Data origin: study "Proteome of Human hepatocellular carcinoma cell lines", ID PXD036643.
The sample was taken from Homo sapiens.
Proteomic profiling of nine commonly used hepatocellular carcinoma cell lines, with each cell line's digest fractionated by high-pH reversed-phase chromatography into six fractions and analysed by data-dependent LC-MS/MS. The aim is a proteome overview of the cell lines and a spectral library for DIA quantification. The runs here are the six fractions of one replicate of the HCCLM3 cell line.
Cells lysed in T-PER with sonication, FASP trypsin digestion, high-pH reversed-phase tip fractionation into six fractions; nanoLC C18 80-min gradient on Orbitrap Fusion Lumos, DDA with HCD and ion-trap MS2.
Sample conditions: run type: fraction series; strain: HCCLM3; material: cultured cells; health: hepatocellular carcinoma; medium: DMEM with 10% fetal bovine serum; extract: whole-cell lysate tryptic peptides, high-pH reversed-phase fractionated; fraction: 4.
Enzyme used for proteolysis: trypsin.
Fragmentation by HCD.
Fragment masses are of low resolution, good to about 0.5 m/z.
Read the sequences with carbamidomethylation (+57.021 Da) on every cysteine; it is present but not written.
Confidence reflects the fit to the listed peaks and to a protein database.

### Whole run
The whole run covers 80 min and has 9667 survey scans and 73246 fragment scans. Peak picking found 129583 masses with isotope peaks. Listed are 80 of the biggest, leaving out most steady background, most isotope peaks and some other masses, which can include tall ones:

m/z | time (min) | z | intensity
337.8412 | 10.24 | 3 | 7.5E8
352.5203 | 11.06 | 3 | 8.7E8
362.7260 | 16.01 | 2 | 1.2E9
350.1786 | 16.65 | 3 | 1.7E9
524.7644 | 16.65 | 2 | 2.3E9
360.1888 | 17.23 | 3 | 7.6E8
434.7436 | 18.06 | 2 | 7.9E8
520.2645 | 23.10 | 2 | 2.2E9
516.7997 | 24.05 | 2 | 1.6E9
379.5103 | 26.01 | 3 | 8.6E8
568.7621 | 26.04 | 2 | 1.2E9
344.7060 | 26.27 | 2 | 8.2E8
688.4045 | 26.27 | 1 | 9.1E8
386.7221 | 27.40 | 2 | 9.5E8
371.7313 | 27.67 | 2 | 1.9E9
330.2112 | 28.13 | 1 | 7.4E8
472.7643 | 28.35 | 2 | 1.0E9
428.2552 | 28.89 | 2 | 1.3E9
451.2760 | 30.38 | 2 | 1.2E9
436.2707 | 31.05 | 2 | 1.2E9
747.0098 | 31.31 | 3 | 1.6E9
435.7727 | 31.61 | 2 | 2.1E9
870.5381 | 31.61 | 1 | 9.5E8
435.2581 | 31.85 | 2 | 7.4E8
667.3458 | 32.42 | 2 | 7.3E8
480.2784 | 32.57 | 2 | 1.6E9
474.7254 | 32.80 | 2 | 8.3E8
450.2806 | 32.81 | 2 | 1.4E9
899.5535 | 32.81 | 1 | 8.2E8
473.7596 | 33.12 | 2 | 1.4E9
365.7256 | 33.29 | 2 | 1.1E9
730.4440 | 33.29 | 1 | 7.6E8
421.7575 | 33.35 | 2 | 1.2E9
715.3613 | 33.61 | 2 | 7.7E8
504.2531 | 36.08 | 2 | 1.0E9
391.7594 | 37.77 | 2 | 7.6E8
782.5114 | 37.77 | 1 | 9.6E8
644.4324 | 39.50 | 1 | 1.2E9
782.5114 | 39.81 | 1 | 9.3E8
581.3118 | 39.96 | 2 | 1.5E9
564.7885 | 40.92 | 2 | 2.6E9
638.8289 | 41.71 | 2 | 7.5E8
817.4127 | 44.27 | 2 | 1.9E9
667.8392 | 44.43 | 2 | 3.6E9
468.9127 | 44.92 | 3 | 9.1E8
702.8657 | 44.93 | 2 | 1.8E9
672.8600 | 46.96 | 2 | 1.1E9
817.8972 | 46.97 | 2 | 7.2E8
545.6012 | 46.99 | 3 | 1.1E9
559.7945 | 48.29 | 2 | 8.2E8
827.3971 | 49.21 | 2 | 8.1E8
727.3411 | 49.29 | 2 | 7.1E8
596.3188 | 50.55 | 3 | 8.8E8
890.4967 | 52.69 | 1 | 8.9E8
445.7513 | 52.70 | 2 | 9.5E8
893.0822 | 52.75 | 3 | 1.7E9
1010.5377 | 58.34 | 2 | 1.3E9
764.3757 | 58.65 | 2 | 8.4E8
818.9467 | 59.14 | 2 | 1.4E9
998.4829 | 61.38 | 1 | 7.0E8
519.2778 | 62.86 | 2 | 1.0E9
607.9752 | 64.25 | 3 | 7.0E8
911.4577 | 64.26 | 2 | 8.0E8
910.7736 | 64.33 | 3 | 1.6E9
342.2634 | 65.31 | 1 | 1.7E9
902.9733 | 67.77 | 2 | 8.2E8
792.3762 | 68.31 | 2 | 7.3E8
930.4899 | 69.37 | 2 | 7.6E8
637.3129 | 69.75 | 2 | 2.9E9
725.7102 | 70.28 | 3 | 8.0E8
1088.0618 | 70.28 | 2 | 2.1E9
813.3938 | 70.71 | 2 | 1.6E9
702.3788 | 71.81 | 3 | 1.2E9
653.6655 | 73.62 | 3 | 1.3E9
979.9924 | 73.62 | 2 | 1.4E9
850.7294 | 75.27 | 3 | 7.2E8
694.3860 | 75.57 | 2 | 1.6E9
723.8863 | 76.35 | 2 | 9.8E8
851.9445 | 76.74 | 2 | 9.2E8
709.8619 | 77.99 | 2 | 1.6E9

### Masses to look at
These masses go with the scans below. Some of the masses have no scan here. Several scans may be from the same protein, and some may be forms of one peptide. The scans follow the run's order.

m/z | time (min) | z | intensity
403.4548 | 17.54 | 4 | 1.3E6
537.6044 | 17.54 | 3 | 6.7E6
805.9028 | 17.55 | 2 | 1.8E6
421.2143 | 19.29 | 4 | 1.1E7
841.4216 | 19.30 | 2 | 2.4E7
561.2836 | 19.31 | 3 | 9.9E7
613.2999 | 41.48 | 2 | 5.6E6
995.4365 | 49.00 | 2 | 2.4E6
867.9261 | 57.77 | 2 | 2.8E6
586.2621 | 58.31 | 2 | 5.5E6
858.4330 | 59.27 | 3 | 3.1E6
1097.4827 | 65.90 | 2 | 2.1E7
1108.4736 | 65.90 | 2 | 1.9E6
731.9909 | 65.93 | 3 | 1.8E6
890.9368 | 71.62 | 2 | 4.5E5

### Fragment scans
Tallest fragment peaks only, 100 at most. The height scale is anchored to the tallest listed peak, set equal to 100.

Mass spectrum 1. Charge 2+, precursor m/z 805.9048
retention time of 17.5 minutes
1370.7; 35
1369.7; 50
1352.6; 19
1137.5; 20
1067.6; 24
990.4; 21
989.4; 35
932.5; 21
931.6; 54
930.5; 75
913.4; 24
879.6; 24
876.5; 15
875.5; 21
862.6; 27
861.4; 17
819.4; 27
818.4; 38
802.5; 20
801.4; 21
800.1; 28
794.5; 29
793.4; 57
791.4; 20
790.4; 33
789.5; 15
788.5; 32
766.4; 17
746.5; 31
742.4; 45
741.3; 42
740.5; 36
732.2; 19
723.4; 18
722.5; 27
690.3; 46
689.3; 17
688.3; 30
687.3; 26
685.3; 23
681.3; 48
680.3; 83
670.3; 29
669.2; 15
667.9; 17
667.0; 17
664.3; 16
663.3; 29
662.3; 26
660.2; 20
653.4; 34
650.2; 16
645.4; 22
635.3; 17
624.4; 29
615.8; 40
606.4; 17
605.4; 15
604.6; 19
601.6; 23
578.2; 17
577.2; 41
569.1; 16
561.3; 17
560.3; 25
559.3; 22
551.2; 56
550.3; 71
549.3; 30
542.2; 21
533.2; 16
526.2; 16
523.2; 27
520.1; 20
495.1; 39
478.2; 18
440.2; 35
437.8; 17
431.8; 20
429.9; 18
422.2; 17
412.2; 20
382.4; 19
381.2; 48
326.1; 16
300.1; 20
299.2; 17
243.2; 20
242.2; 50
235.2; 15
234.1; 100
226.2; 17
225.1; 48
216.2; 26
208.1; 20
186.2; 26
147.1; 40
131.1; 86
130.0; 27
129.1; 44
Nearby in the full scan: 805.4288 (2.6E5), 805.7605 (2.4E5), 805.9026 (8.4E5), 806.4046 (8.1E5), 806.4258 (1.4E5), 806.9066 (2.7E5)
Candidates:
  IQGGTSHHLGQNFSK (confidence 99%)
From: Bifunctional glutamate/proline--tRNA ligase (EPRS1, P07814)
Peaks accounted for: y2 234.1 | y6 680.3 | y8 930.5 | y7 793.4 | y13 1369.7 | b2 242.2 | y3 381.2 | b2-NH3 225.1 | y1-H2O 129.1 | y1 147.1 | b12 2+ 615.8 | b8 818.4 | y13 isotope 1370.7 | b5-NH3 440.2 | y7 isotope 794.5 | b7-H2O or y6-NH3 663.3 | y6-H2O 662.3 | y9 1067.6 | b9-H2O or y8-NH3 913.4 | y13 2+ 685.3 | b8-NH3 801.4 | y10-NH3 1137.5 | y13-NH3 1352.6 | y4-NH3 478.2 | b3 299.2 | b6-H2O 526.2

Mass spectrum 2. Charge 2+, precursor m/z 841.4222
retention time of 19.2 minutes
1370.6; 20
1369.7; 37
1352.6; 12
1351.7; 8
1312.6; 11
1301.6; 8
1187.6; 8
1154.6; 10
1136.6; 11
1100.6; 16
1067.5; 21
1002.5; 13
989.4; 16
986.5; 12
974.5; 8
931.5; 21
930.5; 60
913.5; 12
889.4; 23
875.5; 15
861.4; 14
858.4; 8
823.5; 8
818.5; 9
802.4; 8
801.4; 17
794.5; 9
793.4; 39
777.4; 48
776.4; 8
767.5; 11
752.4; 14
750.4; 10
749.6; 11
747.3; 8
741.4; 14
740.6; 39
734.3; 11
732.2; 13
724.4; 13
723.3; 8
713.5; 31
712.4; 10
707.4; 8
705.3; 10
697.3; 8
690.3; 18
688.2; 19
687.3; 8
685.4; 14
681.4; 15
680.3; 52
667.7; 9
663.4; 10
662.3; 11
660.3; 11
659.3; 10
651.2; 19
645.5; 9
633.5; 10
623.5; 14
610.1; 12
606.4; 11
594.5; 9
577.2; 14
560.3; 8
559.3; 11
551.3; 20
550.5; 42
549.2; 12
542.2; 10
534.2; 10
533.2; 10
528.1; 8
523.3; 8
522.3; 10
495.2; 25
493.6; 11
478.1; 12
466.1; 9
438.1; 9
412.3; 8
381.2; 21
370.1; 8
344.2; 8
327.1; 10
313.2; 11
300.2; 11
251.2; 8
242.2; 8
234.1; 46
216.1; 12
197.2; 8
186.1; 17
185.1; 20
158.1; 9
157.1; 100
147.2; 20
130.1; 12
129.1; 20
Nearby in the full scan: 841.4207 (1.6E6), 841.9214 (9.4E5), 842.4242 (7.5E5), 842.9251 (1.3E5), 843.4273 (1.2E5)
Compared with scan 1, this peptide measures about 71.03 Da heavier. Shared peaks include that scan's y2, y3, y6, y7, y8, y9, y13 and y13 2+. Shifted by that mass: scan 1's b2 to 313.2 (b3 here), b3 to 370.1 (b4 here), b8 to 889.4 (b9 here).
Candidates:
  AIQGGTSHHLGQNFSK (confidence 99%)
From: Bifunctional glutamate/proline--tRNA ligase (EPRS1, P07814)
Peaks accounted for: a2 157.1 | y8 930.5 | y6 680.3 | y2 234.1 | y7 793.4 | y13 1369.7 | y4 495.2 | b9 889.4 | y9 1067.5 | y3 381.2 | y8 isotope 931.5 | y13 isotope 1370.6 | b2 185.1 | y1 147.2 | y1-H2O 129.1 | y6 isotope 681.4 | a9 861.4 | y13 2+ 685.4 | b8 752.4 | b10 1002.5 | y2-H2O 216.1 | y8-NH3 913.5 | y13-NH3 1352.6 | y12 1312.6 | y14 2+ 749.6 | y6-H2O 662.3 | b8-H2O 734.3 | b3 313.2 | y10 1154.6 | y7 isotope 794.5 | b4 370.1 | a10 974.5 | y13-H2O 1351.7 | b12 1187.6 | b13 1301.6

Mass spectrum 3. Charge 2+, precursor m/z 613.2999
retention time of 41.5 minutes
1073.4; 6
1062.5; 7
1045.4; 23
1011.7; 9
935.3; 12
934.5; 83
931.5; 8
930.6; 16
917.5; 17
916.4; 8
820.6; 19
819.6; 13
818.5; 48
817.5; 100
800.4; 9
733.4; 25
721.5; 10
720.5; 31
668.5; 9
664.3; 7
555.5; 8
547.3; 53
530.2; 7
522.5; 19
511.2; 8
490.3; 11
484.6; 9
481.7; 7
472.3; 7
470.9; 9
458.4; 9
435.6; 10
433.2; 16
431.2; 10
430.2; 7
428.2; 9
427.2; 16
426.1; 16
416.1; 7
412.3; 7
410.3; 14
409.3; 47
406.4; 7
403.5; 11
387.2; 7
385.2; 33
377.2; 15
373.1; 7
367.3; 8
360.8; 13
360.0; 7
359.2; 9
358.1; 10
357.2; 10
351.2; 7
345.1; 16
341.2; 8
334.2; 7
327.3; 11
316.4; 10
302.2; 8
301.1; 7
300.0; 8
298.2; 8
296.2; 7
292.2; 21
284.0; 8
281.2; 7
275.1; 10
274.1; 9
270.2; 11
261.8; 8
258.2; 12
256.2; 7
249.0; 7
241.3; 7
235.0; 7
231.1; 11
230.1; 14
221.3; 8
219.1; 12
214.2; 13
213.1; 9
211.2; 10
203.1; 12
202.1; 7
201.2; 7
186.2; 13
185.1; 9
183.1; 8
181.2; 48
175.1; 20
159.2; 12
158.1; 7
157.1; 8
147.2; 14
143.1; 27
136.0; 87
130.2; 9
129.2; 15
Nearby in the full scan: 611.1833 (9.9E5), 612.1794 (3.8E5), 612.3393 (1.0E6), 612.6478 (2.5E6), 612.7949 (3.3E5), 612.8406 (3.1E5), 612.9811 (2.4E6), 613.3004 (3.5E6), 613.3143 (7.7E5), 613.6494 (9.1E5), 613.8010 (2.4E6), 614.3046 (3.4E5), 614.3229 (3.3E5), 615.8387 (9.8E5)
Candidates:
  YQNSWGLTTR (confidence 99%)
From: Bifunctional glutamate/proline--tRNA ligase (EPRS1, P07814)
Peaks accounted for: y8 934.5 | y5 547.3 | y6 733.4 | b2 292.2 | y1 175.1 | y8-NH3 917.5 | y3 377.2 | y8 isotope 935.3 | y2-H2O 258.2 | W immonium 159.2 | y4 490.3 | b2-NH3 275.1 | b2-H2O 274.1 | y1-H2O 157.1 | y8-H2O 916.4 | y6 2+ 367.3 | y9 1062.5 | y4-H2O 472.3 | y5-NH3 530.2

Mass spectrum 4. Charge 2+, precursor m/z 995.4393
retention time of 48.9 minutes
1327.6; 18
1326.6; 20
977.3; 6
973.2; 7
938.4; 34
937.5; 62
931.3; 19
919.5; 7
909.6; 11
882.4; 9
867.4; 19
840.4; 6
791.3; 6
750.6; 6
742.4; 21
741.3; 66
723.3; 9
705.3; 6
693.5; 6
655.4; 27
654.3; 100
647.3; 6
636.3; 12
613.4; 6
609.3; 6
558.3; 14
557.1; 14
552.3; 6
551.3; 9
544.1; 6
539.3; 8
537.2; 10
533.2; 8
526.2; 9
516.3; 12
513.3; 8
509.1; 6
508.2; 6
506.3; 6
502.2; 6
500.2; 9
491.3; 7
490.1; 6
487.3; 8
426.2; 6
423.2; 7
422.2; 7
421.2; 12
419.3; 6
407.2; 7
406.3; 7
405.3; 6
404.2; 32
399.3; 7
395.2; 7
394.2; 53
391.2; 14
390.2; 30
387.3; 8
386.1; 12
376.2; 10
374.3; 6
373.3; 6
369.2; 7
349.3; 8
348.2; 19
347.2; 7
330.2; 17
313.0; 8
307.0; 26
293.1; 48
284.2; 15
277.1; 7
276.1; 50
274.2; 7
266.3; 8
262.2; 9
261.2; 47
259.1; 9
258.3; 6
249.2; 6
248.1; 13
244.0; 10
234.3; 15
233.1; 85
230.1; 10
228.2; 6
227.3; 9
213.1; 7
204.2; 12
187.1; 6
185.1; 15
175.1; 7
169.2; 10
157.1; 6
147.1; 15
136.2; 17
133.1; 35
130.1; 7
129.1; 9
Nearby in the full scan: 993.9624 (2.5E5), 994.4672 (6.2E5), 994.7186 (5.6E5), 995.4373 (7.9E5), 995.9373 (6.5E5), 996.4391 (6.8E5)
Candidates:
  FICDQPYEPVSPYSCK (confidence 99%)
From: Bifunctional glutamate/proline--tRNA ligase (EPRS1, P07814)
Peaks accounted for: y5 654.3 | a2 233.1 | y6 741.3 | y8 937.5 | y3 394.2 | b2 261.2 | y8 isotope 938.4 | y5 isotope 655.4 | y2 307.0 | y6 isotope 742.4 | y11 1326.6 | y11 isotope 1327.6 | Y immonium 136.2 | y1 147.1 | y4 557.1 | b3 421.2 | a5 or y5-H2O 636.3 | y3-H2O 376.2 | y6-H2O 723.3 | y1-H2O 129.1 | y4-H2O 539.3 | y3 isotope 395.2 | y8-H2O 919.5 | b5-NH3 647.3 | a4 508.2 | y7 840.4

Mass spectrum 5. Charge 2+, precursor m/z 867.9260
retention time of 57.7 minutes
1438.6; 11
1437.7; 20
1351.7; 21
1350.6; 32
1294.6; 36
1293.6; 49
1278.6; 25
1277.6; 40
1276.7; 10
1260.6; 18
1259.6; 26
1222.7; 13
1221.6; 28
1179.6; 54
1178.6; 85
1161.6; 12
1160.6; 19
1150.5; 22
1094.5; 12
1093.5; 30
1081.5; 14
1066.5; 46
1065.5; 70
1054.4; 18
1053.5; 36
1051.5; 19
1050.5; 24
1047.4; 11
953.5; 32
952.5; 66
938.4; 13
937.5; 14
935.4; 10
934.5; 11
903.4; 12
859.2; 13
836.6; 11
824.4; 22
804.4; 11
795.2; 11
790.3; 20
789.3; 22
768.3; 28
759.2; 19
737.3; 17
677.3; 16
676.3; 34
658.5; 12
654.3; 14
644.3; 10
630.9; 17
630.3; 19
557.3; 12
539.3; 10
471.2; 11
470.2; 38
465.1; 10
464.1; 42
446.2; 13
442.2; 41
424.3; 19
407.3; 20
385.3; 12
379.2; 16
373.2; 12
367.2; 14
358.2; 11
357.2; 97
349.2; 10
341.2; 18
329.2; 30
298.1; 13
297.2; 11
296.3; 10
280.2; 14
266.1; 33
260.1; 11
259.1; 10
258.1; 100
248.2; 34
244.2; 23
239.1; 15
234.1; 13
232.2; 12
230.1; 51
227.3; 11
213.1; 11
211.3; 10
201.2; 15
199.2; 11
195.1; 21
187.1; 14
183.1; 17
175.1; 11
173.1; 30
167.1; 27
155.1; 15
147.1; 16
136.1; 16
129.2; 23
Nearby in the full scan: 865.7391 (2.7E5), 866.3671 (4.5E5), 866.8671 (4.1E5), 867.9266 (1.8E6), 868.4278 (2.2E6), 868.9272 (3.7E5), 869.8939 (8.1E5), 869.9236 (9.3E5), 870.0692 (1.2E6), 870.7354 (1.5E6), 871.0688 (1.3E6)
Candidates:
  EAPCVLIYIPDGHTK with a sodium ion in place of a proton (+21.982 Da); the site is not settled (confidence 90%)
From: Bifunctional glutamate/proline--tRNA ligase (EPRS1, P07814)
Peaks accounted for: y10 1178.6 | y9 1065.5 | y8 952.5 | y10 isotope 1179.6 | y2-H2O 230.1 | b11 1293.6 | y9 isotope 1066.5 | y4 442.2 | y11 1277.6 | b11 isotope 1294.6 | y2 248.2 | y6 676.3 | b12 1350.6 | y8 isotope 953.5 | a2 173.1 | y11-H2O 1259.6 | y11 isotope 1278.6 | y7 789.3 | b12 isotope 1351.7 | y12 1437.7 | y10-H2O 1160.6 | b2-H2O 183.1 | y1 147.1 | Y immonium 136.1 | y6 isotope 677.3 | b3-H2O 280.2 | b3 298.1 | y10-H2O isotope 1161.6 | b5 557.3 | y3 385.3 | y12 isotope 1438.6

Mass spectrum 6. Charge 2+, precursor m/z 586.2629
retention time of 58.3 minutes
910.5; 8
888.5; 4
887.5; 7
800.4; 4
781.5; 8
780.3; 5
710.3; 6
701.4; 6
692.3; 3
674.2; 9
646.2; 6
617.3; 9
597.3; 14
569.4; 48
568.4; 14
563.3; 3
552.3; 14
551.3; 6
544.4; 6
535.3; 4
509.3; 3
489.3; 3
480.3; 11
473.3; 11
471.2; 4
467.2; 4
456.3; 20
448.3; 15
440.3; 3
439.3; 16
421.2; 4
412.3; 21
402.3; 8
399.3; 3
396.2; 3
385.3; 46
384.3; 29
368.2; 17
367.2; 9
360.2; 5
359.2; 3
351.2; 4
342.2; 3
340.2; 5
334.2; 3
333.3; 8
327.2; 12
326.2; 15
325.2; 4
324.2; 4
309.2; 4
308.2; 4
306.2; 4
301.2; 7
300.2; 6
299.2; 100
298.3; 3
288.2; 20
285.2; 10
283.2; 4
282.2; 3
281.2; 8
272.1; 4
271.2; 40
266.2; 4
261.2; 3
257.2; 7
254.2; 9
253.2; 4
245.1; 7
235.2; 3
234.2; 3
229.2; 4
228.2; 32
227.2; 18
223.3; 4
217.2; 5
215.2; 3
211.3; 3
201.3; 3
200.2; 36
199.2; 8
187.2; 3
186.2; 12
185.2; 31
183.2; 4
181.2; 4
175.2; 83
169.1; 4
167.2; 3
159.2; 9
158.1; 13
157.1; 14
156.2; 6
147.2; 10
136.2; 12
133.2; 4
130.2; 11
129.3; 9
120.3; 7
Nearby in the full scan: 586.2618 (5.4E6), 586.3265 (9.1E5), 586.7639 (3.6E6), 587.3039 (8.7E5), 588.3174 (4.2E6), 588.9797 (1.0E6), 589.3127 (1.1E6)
Candidates:
  EDFYHFWK (confidence 65%)
  anything else (confidence 35%)
From: Histone PARylation factor 1 (HPF1, Q9NWY4) (or a close relative), if the peptide is right
Peaks accounted for: b2-H2O 227.2 | Y immonium 136.2 | y1-NH3 130.2 | y3 480.3 | y1 147.2 | b5-H2O 674.2 | y4 617.3 | y2 333.3 | b2 245.1 | y5 780.3 | a2 217.2 | b5 692.3

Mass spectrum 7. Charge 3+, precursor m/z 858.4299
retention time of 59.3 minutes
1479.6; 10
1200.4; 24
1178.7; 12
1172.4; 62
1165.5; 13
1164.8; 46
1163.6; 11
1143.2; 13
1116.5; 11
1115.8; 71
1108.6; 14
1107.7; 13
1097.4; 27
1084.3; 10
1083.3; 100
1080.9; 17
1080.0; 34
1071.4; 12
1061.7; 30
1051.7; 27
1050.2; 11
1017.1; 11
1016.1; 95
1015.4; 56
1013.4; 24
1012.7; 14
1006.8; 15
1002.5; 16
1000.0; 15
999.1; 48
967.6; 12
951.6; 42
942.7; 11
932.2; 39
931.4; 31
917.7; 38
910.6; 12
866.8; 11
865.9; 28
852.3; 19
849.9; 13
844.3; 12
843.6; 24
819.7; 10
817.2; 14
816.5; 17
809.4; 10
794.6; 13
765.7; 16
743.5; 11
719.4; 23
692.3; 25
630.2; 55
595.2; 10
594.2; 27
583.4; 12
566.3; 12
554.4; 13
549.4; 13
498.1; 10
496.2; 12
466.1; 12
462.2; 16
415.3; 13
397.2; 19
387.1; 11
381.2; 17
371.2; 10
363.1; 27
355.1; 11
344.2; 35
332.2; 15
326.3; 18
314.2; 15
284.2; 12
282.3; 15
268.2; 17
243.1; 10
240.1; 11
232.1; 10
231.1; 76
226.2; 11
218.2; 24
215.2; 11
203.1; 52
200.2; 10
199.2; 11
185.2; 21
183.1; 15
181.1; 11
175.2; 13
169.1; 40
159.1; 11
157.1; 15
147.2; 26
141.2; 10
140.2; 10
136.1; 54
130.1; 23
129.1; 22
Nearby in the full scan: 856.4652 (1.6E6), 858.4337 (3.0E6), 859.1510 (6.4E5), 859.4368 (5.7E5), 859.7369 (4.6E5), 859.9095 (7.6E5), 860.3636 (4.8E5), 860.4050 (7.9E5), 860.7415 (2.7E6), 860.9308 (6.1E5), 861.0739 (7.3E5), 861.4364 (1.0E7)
Candidates:
  TELAEPIAIRPTSETVMYPAYAK with a sodium ion in place of a proton (+21.982 Da) (unlocalised) (confidence 90%)
From: Bifunctional glutamate/proline--tRNA ligase (EPRS1, P07814)
Peaks accounted for: b2 231.1 | y20 2+ 1115.8 | y10 or y21 2+ 1172.4 | y11 2+ 630.2 | Y immonium 136.1 | a2 203.1 | b3 344.2 | y19 2+ 1080.0 | b17 2+ 931.4 | b19 2+ 1061.7 | b16 2+ 865.9 | b20 2+ 1097.4 | y1 147.2 | y7 843.6 | y2 218.2 | y1-NH3 130.1 | y1-H2O 129.1 | b4-H2O 397.2 | b3-H2O 326.3 | b15 2+ 816.5 | y3 381.2 | b4 415.3 | y5 549.4 | b21 2+ 1178.7 | b5 566.3

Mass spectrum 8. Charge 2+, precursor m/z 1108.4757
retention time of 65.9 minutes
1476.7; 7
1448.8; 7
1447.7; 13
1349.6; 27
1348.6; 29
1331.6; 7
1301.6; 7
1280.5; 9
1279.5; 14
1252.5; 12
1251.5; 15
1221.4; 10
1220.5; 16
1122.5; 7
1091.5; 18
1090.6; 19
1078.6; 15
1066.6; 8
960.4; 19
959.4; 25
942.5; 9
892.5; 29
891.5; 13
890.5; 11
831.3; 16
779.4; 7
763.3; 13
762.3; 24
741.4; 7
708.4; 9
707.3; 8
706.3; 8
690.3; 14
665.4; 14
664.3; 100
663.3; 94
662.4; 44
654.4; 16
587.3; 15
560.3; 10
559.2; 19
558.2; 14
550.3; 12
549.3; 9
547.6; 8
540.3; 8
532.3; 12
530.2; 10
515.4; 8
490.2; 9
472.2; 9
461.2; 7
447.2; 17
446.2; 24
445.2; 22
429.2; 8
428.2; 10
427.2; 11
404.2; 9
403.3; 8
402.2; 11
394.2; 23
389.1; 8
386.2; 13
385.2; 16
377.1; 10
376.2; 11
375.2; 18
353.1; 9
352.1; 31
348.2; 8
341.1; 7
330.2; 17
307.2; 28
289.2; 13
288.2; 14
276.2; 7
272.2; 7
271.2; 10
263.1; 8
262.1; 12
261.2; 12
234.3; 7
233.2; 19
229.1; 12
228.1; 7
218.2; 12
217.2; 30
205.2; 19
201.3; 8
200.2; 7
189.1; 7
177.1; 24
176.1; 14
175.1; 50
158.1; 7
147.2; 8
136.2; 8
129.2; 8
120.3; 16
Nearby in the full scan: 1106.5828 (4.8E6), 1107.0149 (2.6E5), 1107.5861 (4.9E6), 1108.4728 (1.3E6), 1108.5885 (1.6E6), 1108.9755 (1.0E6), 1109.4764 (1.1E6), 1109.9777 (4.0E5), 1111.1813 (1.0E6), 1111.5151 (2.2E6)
Relative to scan 4, the neutral mass is about 226.07 Da heavier. Recurring here: scan 4's y1, y2, y3, y5 and y6.
Candidates:
  GFFICDQPYEPVSPYSCK, carrying a sodium ion in place of a proton (+21.982 Da) at an undetermined site (confidence 90%)
From: Bifunctional glutamate/proline--tRNA ligase (EPRS1, P07814)
Peaks accounted for: b3 352.1 | y11 1348.6 | y2 307.2 | y11 isotope 1349.6 | a2 177.1 | y3 394.2 | b2 205.2 | y5 654.4 | y10 1251.5 | b10 1279.5 | a12 1447.7 | y10 isotope 1252.5 | b10 isotope 1280.5 | b3 isotope 353.1 | Y immonium 136.2 | y4-NH3 540.3 | y1 147.2 | y11-NH3 1331.6 | y12 1476.7 | y6 741.4

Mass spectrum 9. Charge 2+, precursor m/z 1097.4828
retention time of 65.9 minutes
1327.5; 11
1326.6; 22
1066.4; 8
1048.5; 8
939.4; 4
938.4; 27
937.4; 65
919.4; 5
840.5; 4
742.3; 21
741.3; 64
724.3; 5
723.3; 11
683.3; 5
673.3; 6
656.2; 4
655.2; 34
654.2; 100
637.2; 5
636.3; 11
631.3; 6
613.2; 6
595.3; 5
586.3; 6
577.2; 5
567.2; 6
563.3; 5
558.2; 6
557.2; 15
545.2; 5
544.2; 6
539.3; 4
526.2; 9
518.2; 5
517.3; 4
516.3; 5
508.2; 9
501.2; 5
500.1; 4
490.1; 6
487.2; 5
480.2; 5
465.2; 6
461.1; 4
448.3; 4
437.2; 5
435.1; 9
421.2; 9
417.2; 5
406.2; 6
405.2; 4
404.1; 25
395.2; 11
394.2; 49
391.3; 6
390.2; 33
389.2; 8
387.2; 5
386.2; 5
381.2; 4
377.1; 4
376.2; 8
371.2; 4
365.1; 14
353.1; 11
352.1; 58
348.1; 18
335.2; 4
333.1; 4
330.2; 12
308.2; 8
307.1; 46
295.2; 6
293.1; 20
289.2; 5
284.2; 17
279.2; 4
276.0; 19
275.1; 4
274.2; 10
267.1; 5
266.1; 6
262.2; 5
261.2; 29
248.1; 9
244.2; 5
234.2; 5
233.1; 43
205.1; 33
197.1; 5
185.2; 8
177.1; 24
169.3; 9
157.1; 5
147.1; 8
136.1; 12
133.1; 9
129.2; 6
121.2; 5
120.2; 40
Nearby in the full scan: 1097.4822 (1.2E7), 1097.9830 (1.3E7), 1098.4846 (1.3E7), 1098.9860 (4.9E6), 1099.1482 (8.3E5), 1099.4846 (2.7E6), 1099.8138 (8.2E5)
Against scan 8, this peptide measures about 21.99 Da lighter. Recurring here: scan 8's b2, b3, y1, y2, y3, y5 and y6. Moved by the same mass: that scan's y11 to 1326.6.
Candidates:
  GFFICDQPYEPVSPYSCK (confidence 99%)
From: Bifunctional glutamate/proline--tRNA ligase (EPRS1, P07814)
Peaks accounted for: y5 654.2 | y8 937.4 | y6 741.3 | b3 352.1 | y3 394.2 | y2 307.1 | F immonium 120.2 | y5 isotope 655.2 | b2 205.1 | y8 isotope 938.4 | a2 177.1 | y11 1326.6 | y6 isotope 742.3 | y4 557.2 | Y immonium 136.1 | y5-H2O 636.3 | y11 isotope 1327.5 | y6-H2O or b6-NH3 723.3 | b3 isotope 353.1 | y3 isotope 395.2 | y9 1066.4 | y9-H2O 1048.5 | y3-H2O 376.2 | y1 147.1 | b4 465.2 | y4 isotope 558.2 | y1-H2O 129.2 | y2-H2O 289.2 | y8-H2O 919.4 | a4 437.2 | y4-H2O 539.3

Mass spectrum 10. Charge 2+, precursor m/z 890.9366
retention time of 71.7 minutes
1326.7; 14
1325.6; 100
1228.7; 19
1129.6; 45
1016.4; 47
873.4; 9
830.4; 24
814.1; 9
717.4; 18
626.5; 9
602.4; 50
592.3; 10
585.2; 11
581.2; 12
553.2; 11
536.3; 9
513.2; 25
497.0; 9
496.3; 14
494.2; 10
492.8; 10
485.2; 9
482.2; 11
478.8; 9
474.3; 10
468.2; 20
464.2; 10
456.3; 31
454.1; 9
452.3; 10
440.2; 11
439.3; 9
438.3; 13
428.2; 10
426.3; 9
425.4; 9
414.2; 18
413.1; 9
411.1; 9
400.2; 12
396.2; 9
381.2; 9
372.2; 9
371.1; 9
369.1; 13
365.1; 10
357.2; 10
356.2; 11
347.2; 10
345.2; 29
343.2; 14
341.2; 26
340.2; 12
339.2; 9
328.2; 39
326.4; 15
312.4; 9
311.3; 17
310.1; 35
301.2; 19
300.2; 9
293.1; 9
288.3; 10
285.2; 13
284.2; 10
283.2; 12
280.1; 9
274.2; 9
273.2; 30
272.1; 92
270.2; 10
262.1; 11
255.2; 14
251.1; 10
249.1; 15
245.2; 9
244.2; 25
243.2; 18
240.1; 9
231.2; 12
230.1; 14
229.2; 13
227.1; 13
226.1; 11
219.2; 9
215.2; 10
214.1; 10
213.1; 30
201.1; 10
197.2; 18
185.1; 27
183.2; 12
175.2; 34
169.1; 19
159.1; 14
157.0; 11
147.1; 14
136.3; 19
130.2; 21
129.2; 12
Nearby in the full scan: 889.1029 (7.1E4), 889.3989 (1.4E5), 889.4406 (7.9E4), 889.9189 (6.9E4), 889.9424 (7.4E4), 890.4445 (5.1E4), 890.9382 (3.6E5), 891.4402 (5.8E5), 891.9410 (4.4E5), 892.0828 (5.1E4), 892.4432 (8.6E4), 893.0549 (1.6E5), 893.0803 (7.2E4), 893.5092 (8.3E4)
Candidates:
  DPDQPVLWLDQMPAR (confidence 98%)
From: Tetratricopeptide repeat protein 13 (TTC13, Q8NBP0)
Peaks accounted for: y11 1325.6 | y5 602.4 | y8 1016.4 | y9 1129.6 | b3 328.2 | b3-H2O 310.1 | y1 175.2 | b4 or y4-H2O 456.3 | b2 213.1 | a2 185.1 | y7 830.4 | y10 1228.7 | y6 717.4 | y11 isotope 1326.7 | y3 343.2 | W immonium 159.1 | y2-NH3 229.2 | b4-H2O 438.3 | b5 553.2 | y4 474.3 | a4 428.2 | b5-NH3 536.3 | a3 300.2

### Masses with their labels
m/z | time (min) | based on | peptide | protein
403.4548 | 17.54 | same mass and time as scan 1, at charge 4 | IQGGTSHHLGQNFSK | EPRS1
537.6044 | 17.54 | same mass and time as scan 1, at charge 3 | IQGGTSHHLGQNFSK | EPRS1
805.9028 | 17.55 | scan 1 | IQGGTSHHLGQNFSK | EPRS1
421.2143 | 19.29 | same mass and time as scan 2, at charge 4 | AIQGGTSHHLGQNFSK | EPRS1
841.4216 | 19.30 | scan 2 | AIQGGTSHHLGQNFSK | EPRS1
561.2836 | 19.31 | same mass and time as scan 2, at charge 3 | AIQGGTSHHLGQNFSK | EPRS1
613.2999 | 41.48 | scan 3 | YQNSWGLTTR | EPRS1
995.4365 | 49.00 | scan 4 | FICDQPYEPVSPYSCK | EPRS1
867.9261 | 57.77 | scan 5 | EAPCVLIYIPDGHTK plus a sodium ion in place of a proton (+21.982 Da), site not determined | EPRS1
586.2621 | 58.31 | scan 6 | EDFYHFWK (uncertain) | HPF1 (or a close relative), if the peptide is right
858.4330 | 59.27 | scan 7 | TELAEPIAIRPTSETVMYPAYAK + a sodium ion in place of a proton (+21.982 Da) (site open) | EPRS1
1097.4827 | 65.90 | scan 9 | GFFICDQPYEPVSPYSCK | EPRS1
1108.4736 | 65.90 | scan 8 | GFFICDQPYEPVSPYSCK with a sodium ion in place of a proton (+21.982 Da) (unlocalised) | EPRS1
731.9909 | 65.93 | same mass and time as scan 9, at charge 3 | GFFICDQPYEPVSPYSCK | EPRS1
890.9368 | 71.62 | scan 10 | DPDQPVLWLDQMPAR | TTC13

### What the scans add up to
- Scans 1, 2, 3, 4, 5, 7, 8 and 9: 7 peptides of Bifunctional glutamate/proline--tRNA ligase (EPRS1, P07814). These scans cover residues 676-708, 1110-1132, 1235-1250 and 1269-1278 of its 1512 residues.